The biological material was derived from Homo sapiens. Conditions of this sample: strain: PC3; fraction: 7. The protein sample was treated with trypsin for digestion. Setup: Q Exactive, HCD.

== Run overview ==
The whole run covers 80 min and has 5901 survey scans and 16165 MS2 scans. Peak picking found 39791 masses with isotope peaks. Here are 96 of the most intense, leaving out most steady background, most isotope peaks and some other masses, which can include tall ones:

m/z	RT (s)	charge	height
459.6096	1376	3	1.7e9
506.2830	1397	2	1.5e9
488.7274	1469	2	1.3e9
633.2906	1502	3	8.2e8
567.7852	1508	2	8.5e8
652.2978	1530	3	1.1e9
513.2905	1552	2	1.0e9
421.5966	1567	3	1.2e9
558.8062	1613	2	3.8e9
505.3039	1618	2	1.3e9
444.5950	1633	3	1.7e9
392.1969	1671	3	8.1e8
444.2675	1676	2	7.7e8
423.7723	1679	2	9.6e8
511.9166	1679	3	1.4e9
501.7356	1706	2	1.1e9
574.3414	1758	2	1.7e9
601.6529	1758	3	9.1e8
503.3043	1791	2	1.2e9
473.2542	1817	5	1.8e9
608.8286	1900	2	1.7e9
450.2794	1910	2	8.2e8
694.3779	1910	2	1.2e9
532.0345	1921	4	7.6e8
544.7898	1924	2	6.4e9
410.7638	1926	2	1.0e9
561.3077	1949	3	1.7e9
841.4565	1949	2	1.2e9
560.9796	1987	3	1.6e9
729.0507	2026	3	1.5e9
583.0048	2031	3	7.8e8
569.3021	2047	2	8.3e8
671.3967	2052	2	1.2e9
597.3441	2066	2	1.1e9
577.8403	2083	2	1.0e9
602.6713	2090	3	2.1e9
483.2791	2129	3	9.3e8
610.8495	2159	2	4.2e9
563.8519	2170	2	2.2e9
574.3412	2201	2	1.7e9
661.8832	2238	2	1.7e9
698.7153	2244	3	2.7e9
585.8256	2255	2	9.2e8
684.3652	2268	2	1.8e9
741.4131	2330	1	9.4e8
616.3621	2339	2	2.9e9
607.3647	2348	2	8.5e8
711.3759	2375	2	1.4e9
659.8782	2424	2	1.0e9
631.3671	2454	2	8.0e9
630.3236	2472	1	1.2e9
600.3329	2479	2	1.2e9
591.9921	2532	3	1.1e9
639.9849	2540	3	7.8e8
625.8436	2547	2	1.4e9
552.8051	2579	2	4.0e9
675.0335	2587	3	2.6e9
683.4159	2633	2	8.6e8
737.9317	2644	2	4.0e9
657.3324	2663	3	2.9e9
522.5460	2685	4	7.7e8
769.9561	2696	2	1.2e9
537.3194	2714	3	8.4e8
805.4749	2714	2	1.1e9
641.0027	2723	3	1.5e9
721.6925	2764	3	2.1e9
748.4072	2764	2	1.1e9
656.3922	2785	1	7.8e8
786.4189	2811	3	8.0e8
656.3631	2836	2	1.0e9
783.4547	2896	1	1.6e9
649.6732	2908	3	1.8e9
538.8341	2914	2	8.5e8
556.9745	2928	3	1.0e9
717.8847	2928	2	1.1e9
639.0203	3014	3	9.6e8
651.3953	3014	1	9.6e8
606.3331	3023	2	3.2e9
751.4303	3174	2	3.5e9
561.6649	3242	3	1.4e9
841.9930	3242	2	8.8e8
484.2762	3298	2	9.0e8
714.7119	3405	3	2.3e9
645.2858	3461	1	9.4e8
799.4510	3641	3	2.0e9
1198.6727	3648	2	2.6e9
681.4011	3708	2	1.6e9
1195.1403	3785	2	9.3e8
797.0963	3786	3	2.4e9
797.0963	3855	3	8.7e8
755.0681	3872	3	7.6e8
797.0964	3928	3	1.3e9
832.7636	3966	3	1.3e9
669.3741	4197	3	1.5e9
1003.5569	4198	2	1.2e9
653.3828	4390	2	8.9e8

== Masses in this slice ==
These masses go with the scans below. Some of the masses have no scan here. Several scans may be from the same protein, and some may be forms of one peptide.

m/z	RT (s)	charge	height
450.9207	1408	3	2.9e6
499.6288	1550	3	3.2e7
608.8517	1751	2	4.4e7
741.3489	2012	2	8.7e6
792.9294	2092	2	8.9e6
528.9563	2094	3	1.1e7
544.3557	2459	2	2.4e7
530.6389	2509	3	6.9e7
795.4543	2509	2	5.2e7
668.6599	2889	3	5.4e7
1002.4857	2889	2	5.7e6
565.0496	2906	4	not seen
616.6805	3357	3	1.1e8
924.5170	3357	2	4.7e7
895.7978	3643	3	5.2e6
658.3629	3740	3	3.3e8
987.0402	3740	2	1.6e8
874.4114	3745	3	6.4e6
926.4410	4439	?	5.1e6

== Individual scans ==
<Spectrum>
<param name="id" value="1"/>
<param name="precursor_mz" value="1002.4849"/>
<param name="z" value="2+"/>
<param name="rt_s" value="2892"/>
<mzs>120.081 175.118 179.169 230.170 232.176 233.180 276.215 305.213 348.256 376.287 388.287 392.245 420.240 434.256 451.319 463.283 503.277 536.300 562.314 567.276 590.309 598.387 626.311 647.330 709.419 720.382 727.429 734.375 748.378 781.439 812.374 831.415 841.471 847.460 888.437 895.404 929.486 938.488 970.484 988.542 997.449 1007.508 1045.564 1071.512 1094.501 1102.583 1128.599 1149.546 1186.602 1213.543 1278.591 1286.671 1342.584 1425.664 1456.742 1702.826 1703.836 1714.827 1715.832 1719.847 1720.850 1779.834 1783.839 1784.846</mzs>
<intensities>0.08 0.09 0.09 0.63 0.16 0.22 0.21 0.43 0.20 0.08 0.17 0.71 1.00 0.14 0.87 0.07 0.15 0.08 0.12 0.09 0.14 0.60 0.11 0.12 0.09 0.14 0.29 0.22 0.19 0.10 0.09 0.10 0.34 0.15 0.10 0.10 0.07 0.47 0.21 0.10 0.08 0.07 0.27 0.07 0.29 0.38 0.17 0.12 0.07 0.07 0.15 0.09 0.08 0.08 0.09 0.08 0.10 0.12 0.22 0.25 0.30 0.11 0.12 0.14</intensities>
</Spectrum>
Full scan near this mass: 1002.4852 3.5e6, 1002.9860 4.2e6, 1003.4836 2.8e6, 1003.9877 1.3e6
Explained peaks: 120.081 imm F, 305.213 tag ion, 392.245 a1+, 420.240 b1+, 451.319 y1+, 503.277 b2-CH4SO+, 567.276 b2+, 590.309 b3-CH4SO+, 598.387 y2+, 626.311 a3+, 647.330 y8++, 709.419 y3-H2O+, 727.429 y3+, 748.378 b5-CH4SO+, 812.374 b5+, 841.471 y4+, 970.484 prec-CH4SO++, 988.542 y5+, 1045.564 y6+, 1128.599 y7-CH4SO+, 1213.543 b9-CH4SO+, 1286.671 y9-CH4SO+, 1342.584 b10-CH4SO+
Proposed sequence: [TMTpro]-DM[Oxidation]SGTM[Oxidation]GFNEFK[TMTpro]
Probability: 99%
Other candidates: none
From: Sorcin (SRI, P30626)

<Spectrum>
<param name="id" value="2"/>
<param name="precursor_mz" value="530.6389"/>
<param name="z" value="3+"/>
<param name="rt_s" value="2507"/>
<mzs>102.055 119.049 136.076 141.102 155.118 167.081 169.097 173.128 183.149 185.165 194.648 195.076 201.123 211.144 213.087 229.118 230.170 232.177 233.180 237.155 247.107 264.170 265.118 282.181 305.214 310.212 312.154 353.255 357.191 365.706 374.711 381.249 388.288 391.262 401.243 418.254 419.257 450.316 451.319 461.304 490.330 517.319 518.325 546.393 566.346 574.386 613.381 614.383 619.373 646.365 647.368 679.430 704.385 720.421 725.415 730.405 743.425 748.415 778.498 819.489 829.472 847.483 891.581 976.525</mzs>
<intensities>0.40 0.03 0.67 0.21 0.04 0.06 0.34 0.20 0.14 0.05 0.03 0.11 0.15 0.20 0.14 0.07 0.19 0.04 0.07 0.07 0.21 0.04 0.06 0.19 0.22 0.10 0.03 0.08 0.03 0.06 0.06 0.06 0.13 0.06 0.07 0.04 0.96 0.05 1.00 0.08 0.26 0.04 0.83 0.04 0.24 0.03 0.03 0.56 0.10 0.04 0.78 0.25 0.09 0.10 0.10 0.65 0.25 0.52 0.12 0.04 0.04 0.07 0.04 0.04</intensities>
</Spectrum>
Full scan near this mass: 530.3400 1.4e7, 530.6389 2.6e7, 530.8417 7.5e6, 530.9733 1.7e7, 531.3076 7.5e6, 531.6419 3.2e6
Explained peaks: 102.055 imm E, 136.076 imm Y, 173.128 internal-TV-CO, 201.123 internal-TV, 229.118 internal-VE, 305.214 tag ion, 391.262 a1+, 419.257 b1+, 451.319 y1+, 490.330 a2+, 518.325 b2+, 614.383 y2+, 619.373 a3+, 647.368 b3+, 720.421 a4+, 725.415 y3-H2O+, 730.405 b4-H2O+, 743.425 y3+, 748.415 b4+, 819.489 a5+, 829.472 b5-H2O+, 847.483 b5+, 976.525 b6+
Proposed sequence: [TMTpro]-NVETVEYK[TMTpro]
Probability: 99%
Other candidates: none
From: ADP-ribosylation factor 1 (ARF1, P84077) (or a close relative)

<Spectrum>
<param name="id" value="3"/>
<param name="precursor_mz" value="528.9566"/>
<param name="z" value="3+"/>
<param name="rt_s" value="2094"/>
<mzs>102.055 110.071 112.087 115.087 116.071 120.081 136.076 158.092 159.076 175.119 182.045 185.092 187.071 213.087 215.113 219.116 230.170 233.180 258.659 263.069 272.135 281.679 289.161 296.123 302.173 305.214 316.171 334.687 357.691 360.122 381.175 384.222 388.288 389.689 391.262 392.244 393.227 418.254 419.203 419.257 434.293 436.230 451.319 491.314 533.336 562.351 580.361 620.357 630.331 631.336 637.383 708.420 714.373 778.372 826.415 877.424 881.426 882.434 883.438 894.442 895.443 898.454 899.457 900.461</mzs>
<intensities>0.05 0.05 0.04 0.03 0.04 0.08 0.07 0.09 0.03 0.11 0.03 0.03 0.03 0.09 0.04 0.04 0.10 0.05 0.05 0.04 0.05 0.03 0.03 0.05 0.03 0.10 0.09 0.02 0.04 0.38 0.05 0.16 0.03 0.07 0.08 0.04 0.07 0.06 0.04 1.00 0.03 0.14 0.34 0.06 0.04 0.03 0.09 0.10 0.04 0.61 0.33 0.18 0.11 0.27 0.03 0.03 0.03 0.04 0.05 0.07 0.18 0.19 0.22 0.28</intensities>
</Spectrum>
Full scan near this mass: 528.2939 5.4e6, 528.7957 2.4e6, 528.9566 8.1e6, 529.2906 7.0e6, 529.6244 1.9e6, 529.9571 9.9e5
Explained peaks: 102.055 imm E, 159.076 internal-GE-CO, 185.092 internal-PD-CO, 187.071 internal-GE, 213.087 internal-PD, 263.069 internal-DM[Oxidation], 281.679 y2-H2O++, 305.214 tag ion, 360.122 internal-PDM[Oxidation], 391.262 a1+, 419.257 b1+, 434.293 y1-NH3+, 451.319 y1+, 562.351 y2-H2O+, 580.361 y2+, 620.357 y3-NH3+, 631.336 b3+, 637.383 y3+, 708.420 y4+, 714.373 b4-CH4SO+, 778.372 b4+
Proposed sequence: [TMTpro]-NPDM[Oxidation]VAGEK[TMTpro]
Probability: 99%
Other candidates: none
From: Eukaryotic translation initiation factor 2 subunit 2 (EIF2S2, P20042)

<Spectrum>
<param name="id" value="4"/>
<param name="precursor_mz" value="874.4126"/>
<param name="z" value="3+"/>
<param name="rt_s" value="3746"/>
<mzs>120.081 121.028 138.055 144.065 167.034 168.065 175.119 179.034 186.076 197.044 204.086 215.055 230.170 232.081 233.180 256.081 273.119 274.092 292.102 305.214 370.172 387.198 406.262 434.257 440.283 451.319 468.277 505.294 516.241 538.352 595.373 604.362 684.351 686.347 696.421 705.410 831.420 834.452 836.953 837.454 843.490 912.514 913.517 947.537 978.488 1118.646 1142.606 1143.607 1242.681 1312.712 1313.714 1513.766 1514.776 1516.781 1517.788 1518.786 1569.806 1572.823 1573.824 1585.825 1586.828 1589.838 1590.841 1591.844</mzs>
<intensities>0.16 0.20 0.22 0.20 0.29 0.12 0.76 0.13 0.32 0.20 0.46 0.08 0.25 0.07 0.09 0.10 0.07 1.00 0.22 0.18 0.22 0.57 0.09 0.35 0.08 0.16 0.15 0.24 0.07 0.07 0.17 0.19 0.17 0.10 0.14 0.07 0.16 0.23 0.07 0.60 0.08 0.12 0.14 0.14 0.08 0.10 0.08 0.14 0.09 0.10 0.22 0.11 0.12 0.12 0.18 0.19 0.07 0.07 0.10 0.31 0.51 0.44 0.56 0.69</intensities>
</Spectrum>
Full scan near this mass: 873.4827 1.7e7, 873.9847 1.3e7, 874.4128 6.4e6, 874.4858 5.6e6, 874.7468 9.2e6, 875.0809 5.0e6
Explained peaks: 120.081 imm F, 138.055 ox HexNAc fragment, 144.065 ox HexNAc fragment, 168.065 ox HexNAc-2H2O, 186.076 ox HexNAc-H2O, 204.086 ox HexNAc, 274.092 ox NeuAc-H2O, 292.102 ox NeuAc, 305.214 tag ion, 440.283 a1+, 451.319 y1+, 468.277 b1+, 538.352 y2+, 595.373 y3+, 684.351 b3+, 696.421 y4+, 831.420 b4+, 837.454 Y0++, 843.490 y5+, 978.488 b5+
Proposed sequence: [TMTpro]-YSEFFTGSK[TMTpro], carrying O-linked sugar of composition HexNAc1Hex1NeuAc2 (+947.323 Da) at an undetermined site
Probability: 90%
Other candidates: none
From: 45 kDa calcium-binding protein (SDF4, Q9BRK5)

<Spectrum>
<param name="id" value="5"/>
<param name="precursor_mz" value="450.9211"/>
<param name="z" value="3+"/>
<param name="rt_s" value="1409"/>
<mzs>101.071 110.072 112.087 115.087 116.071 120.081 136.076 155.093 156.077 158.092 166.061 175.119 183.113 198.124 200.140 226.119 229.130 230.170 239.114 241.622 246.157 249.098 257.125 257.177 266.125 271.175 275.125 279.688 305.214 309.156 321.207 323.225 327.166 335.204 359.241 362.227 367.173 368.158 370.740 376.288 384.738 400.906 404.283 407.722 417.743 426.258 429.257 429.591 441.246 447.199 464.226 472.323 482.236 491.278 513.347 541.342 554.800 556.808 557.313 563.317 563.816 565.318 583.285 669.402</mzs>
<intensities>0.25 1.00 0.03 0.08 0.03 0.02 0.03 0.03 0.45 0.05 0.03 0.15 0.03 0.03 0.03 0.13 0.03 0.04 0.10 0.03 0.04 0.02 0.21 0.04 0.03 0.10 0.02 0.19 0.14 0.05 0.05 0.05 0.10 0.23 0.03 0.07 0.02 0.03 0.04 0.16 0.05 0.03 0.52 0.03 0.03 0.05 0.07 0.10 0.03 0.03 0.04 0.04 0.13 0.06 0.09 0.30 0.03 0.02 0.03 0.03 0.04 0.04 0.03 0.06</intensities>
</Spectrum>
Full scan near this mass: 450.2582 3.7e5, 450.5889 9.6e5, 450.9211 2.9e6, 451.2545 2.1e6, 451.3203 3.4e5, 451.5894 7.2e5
Explained peaks: 101.071 imm Q, 110.072 imm H, 156.077 y1+, 198.124 internal-PQ-CO, 226.119 internal-PQ, 239.114 y2-H2O+, 241.622 y4++, 257.125 y2+, 266.125 internal-HQ, 271.175 b2++, 305.214 tag ion, 309.156 internal-TPQ-H2O, 327.166 internal-TPQ, 335.204 b3++, 367.173 y3-H2O+, 368.158 y3-NH3+, 376.288 a1+, 384.738 b4++, 404.283 b1+, 426.258 b5-H2O++, 464.226 y4-H2O+, 482.236 y4+, 513.347 a2+, 541.342 b2+, 583.285 y5+, 669.402 b3+
Proposed sequence: [TMTpro]-VHQVTPQTH
Probability: 99%
Other candidates: none
From: PITH domain-containing protein 1 (PITHD1, Q9GZP4)

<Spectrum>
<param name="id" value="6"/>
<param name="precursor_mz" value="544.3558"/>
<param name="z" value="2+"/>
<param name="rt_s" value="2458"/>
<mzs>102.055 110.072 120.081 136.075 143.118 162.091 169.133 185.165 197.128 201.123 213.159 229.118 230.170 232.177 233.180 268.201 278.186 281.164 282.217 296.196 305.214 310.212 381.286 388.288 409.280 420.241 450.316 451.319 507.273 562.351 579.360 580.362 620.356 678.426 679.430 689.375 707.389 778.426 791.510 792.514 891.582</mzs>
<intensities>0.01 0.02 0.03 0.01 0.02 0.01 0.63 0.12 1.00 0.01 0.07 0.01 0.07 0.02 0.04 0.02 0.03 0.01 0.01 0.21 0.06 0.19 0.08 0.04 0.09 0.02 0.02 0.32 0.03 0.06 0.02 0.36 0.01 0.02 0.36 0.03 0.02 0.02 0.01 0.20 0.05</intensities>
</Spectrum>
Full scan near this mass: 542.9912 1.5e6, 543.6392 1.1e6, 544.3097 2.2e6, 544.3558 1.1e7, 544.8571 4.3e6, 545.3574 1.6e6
Explained peaks: 102.055 imm E, 169.133 a2+, 185.165 internal-VI-CO, 197.128 b2+, 201.123 internal-VE-CO, 213.159 internal-VI, 229.118 internal-VE, 268.201 a3+, 278.186 b3-H2O+, 296.196 b3+, 305.214 tag ion, 310.212 internal-PVI, 381.286 a4+, 409.280 b4+, 451.319 y1+, 562.351 y2-H2O+, 580.362 y2+, 679.430 y3+, 792.514 y4+, 891.582 y5+
Proposed sequence: VPVIVEK[TMTpro]
Probability: 98%
Other candidates: none
From: Gamma-aminobutyric acid receptor-associated protein (GABARAP, O95166) (or a close relative)

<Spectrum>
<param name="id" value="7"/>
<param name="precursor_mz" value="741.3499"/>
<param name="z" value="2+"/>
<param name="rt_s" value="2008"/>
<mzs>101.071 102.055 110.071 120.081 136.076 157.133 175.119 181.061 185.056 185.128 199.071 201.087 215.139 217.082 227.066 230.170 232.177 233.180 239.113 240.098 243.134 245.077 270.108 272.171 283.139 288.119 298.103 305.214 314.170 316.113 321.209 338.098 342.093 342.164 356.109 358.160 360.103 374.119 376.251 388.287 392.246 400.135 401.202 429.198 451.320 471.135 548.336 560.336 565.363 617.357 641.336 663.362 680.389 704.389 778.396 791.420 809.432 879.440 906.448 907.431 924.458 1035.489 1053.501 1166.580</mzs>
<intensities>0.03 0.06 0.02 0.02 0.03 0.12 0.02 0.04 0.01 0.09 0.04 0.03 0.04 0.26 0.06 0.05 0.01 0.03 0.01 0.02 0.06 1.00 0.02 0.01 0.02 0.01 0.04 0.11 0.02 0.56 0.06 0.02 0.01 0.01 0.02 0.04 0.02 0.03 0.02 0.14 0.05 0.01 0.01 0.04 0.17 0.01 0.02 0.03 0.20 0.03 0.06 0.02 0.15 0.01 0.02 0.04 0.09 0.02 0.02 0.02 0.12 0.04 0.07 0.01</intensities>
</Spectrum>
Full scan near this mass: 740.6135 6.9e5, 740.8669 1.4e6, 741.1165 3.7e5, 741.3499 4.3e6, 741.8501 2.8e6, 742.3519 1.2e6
Explained peaks: 102.055 imm E, 157.133 internal-AL-CO, 185.128 internal-AL, 201.087 internal-EA, 215.139 internal-LE-CO, 217.082 a2+, 227.066 b2-H2O+, 243.134 internal-LE, 245.077 b2+, 288.119 a3+, 298.103 b3-H2O+, 305.214 tag ion, 314.170 internal-EAL, 316.113 b3+, 342.093 internal-DED-H2O, 356.109 internal-EDE-H2O, 358.160 internal-LED, 360.103 internal-DED, 374.119 internal-EDE, 401.202 a4+, 429.198 b4+, 451.320 y1+, 548.336 y2-NH3+, 565.363 y2+, 663.362 y3-NH3+, 680.389 y3+, 791.420 y4-H2O+, 809.432 y4+, 906.448 y5-H2O+, 907.431 y5-NH3+, 924.458 y5+, 1035.489 y6-H2O+, 1053.501 y6+, 1166.580 y7+
Proposed sequence: DEALEDEDNK[TMTpro]
Probability: 99%
Other candidates: none
From: Eukaryotic translation initiation factor 2 subunit 2 (EIF2S2, P20042)

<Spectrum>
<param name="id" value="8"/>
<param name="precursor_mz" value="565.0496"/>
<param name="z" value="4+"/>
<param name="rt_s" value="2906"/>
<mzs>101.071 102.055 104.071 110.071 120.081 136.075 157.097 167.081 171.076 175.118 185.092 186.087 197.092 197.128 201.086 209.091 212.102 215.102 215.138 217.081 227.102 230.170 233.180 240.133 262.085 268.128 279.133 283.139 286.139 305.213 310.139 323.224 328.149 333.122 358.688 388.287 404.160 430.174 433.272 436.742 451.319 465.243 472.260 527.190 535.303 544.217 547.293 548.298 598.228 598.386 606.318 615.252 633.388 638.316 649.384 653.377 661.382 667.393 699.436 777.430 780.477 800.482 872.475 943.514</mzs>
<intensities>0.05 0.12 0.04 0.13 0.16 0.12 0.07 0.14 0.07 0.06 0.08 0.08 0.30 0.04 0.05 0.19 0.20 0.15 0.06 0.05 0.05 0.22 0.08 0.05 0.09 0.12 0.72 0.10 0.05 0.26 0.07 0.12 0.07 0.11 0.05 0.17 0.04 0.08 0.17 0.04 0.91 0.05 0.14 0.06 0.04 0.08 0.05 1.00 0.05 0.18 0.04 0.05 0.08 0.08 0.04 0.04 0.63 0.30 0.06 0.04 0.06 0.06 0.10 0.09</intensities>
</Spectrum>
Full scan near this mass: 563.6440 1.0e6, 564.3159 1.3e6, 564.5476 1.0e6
Explained peaks: 101.071 imm Q, 102.055 imm E, 283.139 internal-PNA, 305.213 tag ion, 333.122 internal-NAM[Oxidation], 404.160 internal-AM[Oxidation]NA, 430.174 internal-PNAM[Oxidation], 433.272 b1+, 451.319 y1+, 544.217 internal-PNAM[Oxidation]N, 548.298 b2+, 615.252 internal-PNAM[Oxidation]NA, 633.388 a3+, 649.384 y3-H2O+, 661.382 b3+, 667.393 y3+, 780.477 y4+, 872.475 b5+, 943.514 b6+
Proposed sequence: [TMTpro]-QDLPNAM[Oxidation]NAAEITDK[TMTpro] isolated at M+2
Probability: 55%
Other candidates: [TMTpro]-QDLPNAM[Oxidation]N[Deamidated]AAEITDK[TMTpro] isolated at M+1 - 35%
From: ADP-ribosylation factor 1 (ARF1, P84077) (or a close relative)

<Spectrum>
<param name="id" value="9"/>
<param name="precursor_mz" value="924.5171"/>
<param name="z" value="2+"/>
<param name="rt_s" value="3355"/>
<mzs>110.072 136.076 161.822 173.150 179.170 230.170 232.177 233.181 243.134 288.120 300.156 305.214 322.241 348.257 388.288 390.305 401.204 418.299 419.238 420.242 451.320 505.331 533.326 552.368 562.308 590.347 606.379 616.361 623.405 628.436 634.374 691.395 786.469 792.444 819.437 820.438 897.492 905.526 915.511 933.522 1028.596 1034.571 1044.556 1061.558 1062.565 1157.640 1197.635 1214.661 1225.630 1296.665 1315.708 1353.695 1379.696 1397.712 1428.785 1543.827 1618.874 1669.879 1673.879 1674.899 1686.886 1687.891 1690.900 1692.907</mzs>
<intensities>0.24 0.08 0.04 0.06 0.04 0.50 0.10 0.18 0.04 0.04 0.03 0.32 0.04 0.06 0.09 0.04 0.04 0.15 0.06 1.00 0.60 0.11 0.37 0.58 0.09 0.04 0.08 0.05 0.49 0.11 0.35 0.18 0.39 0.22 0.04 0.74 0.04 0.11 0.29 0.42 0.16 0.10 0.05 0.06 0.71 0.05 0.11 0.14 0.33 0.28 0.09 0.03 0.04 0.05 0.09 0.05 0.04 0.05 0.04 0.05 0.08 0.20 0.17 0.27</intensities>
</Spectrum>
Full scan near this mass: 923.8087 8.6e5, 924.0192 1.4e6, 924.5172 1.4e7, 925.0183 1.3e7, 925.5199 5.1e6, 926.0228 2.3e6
Explained peaks: 136.076 imm Y, 243.134 internal-EL, 288.120 internal-TGE, 300.156 internal-GEL, 305.214 tag ion, 401.204 internal-LTGE, 420.242 b1+, 451.320 y1+, 505.331 a2+, 533.326 b2+, 552.368 y2+, 606.379 a3+, 616.361 b3-H2O+, 623.405 y3+, 634.374 b3+, 691.395 b4+, 786.469 y4+, 792.444 a5+, 820.438 b5+, 905.526 a6+, 915.511 y5+, 933.522 b6+, 1028.596 y6+, 1034.571 a7+, 1044.556 b7-H2O+, 1062.565 b7+, 1157.640 y7+, 1197.635 y8-NH3+, 1214.661 y8+, 1225.630 b8+, 1296.665 b9+, 1315.708 y9+, 1379.696 b10-H2O+, 1397.712 b10+, 1428.785 y10+
Proposed sequence: [TMTpro]-DLTGELEYATK[TMTpro]
Probability: 99%
Other candidates: none
From: PITH domain-containing protein 1 (PITHD1, Q9GZP4)

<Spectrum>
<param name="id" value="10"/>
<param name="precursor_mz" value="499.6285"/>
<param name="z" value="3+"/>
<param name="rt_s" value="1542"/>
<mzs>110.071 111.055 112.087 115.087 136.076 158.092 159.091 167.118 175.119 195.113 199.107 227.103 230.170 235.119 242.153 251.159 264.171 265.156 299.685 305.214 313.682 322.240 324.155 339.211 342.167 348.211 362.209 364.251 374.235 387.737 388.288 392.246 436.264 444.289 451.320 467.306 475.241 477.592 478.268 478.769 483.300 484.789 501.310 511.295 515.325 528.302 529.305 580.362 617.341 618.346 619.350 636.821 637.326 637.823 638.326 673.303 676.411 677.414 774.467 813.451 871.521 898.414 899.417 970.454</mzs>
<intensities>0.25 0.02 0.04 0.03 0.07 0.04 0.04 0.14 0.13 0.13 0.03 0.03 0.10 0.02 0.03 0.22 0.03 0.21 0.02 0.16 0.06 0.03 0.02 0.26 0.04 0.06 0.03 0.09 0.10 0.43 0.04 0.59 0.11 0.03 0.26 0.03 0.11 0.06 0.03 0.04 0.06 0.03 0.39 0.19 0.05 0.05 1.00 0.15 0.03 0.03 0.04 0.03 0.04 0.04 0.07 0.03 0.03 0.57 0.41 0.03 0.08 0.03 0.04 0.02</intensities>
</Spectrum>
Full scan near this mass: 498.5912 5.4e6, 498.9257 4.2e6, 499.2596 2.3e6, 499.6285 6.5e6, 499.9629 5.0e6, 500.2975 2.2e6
Explained peaks: 110.071 imm H, 167.118 internal-PP-CO, 195.113 internal-PP, 199.107 internal-PE-CO, 227.103 internal-PE, 235.119 internal-HP, 265.156 b2++, 305.214 tag ion, 313.682 b3++, 324.155 internal-PPE, 339.211 y3++, 362.209 b4++, 364.251 a1+, 387.737 y4++, 392.246 b1+, 436.264 y5++, 451.320 y1+, 484.789 y6++, 501.310 a2+, 511.295 b2-H2O+, 529.305 b2+, 580.362 y2+, 677.414 y3+, 774.467 y4+, 871.521 y5+
Proposed sequence: [TMTpro]-SHPPPPEK[TMTpro]
Probability: 99%
Other candidates: none
From: Negative regulator of P-body association (NBDY, A0A0U1RRE5)

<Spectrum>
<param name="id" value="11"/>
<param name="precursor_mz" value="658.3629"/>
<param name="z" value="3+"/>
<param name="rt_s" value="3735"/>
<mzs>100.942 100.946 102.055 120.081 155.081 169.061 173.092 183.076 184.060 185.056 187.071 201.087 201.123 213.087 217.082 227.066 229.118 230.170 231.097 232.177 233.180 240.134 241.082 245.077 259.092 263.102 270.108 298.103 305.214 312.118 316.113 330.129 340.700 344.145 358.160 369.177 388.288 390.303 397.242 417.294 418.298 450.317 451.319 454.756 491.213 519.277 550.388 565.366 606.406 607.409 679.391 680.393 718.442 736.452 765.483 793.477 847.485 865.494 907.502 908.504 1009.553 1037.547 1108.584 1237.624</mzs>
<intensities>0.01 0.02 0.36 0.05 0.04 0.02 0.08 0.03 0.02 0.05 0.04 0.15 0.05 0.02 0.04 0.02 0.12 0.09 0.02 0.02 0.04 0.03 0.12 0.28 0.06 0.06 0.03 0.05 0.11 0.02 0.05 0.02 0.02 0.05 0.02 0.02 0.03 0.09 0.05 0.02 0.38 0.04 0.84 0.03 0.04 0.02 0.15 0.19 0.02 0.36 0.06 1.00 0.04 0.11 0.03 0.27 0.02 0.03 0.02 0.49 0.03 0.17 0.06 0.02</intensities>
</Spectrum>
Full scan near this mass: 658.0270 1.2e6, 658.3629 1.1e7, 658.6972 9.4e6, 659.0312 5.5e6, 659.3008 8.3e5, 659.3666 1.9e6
Explained peaks: 102.055 imm E, 120.081 imm F, 169.061 internal-EG-H2O, 173.092 internal-EA-CO, 183.076 internal-EA-H2O, 187.071 internal-EG, 201.087 internal-EA, 201.123 internal-DI-CO, 217.082 internal-DE-CO, 227.066 internal-DE-H2O, 229.118 internal-DI, 231.097 internal-EE-CO, 241.082 internal-EE-H2O, 245.077 internal-DE, 259.092 internal-EE, 263.102 internal-FD, 298.103 internal-DEA-H2O, 305.214 tag ion, 312.118 internal-EAE-H2O, 316.113 internal-DEA, 330.129 internal-EAE, 344.145 internal-DID, 358.160 internal-IDE, 390.303 a1+, 418.298 b1+, 451.319 y1+, 491.213 internal-FDID, 550.388 y2+, 565.366 b2+, 607.409 y3+, 680.393 b3+, 718.442 y4-H2O+, 736.452 y4+, 765.483 a4+, 793.477 b4+, 847.485 y5-H2O+, 865.494 y5+, 908.504 b5+, 1009.553 a6+, 1037.547 b6+, 1108.584 b7+, 1237.624 b8+
Proposed sequence: [TMTpro]-IFDIDEAEEGVK[TMTpro]
Probability: 99%
Other candidates: none
From: Eukaryotic translation initiation factor 2 subunit 2 (EIF2S2, P20042)

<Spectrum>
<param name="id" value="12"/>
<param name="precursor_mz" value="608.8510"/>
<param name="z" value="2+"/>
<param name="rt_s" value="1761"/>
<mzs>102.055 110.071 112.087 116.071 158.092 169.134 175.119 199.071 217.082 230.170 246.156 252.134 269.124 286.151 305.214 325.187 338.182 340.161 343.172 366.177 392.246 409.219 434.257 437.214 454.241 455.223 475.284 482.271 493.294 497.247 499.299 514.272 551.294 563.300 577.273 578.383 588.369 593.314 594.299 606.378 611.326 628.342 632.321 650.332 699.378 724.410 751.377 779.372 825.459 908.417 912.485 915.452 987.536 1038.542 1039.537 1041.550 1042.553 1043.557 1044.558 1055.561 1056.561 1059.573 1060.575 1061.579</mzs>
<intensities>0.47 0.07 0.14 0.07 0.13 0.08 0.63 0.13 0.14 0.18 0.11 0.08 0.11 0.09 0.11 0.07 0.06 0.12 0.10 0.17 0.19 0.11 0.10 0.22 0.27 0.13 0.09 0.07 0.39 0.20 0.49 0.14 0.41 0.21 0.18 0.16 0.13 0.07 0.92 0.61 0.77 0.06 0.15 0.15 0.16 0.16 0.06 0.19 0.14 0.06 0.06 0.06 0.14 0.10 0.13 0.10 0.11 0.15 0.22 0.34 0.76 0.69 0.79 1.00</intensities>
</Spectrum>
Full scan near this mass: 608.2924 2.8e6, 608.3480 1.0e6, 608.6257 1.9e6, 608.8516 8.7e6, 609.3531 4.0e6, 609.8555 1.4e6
Explained peaks: 112.087 imm R-NH3, 158.092 y1-NH3+, 175.119 y1+, 246.156 y2+, 252.134 internal-PPG, 269.124 internal-PGN, 305.214 tag ion, 340.161 internal-PGNA, 343.172 y3-NH3+, 366.177 internal-PPGN, 392.246 b1+, 437.214 internal-PPGNA, 475.284 b2-H2O+, 493.294 b2+, 497.247 y5-NH3+, 514.272 y5+, 578.383 a3+, 588.369 b3-H2O+, 594.299 y6-NH3+, 606.378 b3+, 611.326 y6+, 724.410 y7+, 825.459 y8+
Proposed sequence: [TMTpro]-STLPPGNAR
Probability: 99%
Other candidates: none
From: Negative regulator of P-body association (NBDY, A0A0U1RRE5)

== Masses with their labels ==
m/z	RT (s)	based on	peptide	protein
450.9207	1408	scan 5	[TMTpro]-VHQVTPQTH	PITHD1
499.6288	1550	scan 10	[TMTpro]-SHPPPPEK[TMTpro]	NBDY
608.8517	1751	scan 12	[TMTpro]-STLPPGNAR	NBDY
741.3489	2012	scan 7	DEALEDEDNK[TMTpro]	EIF2S2
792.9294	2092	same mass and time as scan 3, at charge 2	[TMTpro]-NPDM[Oxidation]VAGEK[TMTpro]	EIF2S2
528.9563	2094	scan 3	[TMTpro]-NPDM[Oxidation]VAGEK[TMTpro]	EIF2S2
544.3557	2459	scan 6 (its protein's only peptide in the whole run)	VPVIVEK[TMTpro]	GABARAP (or a close relative) (rests on one peptide)
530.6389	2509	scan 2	[TMTpro]-NVETVEYK[TMTpro]	ARF1 (or a close relative)
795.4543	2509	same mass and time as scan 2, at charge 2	[TMTpro]-NVETVEYK[TMTpro]	ARF1 (or a close relative)
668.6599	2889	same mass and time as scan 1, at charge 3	[TMTpro]-DM[Oxidation]SGTM[Oxidation]GFNEFK[TMTpro]	SRI
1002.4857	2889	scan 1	[TMTpro]-DM[Oxidation]SGTM[Oxidation]GFNEFK[TMTpro]	SRI
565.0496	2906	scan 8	[TMTpro]-QDLPNAM[Oxidation]NAAEITDK[TMTpro] isolated at M+2 (uncertain)	ARF1 (or a close relative)
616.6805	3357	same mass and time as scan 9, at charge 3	[TMTpro]-DLTGELEYATK[TMTpro]	PITHD1
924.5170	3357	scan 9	[TMTpro]-DLTGELEYATK[TMTpro]	PITHD1
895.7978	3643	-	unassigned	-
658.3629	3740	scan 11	[TMTpro]-IFDIDEAEEGVK[TMTpro]	EIF2S2
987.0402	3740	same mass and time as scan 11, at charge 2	[TMTpro]-IFDIDEAEEGVK[TMTpro]	EIF2S2
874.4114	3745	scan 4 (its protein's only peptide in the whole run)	[TMTpro]-YSEFFTGSK[TMTpro] + O-linked sugar of composition HexNAc1Hex1NeuAc2 (+947.323 Da) (site open)	SDF4 (rests on one peptide)
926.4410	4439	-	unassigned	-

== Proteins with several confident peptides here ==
- Scans 2 and 8: 2 peptides of ADP-ribosylation factor 1 (ARF1, P84077). These scans cover residues 52-59 and 128-142 of its 181 residues. Each could also come from a close relative.
- Scans 3, 7 and 11: 3 peptides of Eukaryotic translation initiation factor 2 subunit 2 (EIF2S2, P20042). These scans cover residues 88-99, 143-152 and 191-199 of its 333 residues.
- Scans 5 and 9: 2 peptides of PITH domain-containing protein 1 (PITHD1, Q9GZP4). These scans cover residues 132-142 and 200-208 of its 211 residues.
- Scans 10 and 12: 2 peptides of Negative regulator of P-body association (NBDY, A0A0U1RRE5). These scans cover residues 11-19 and 61-68 of its 68 residues.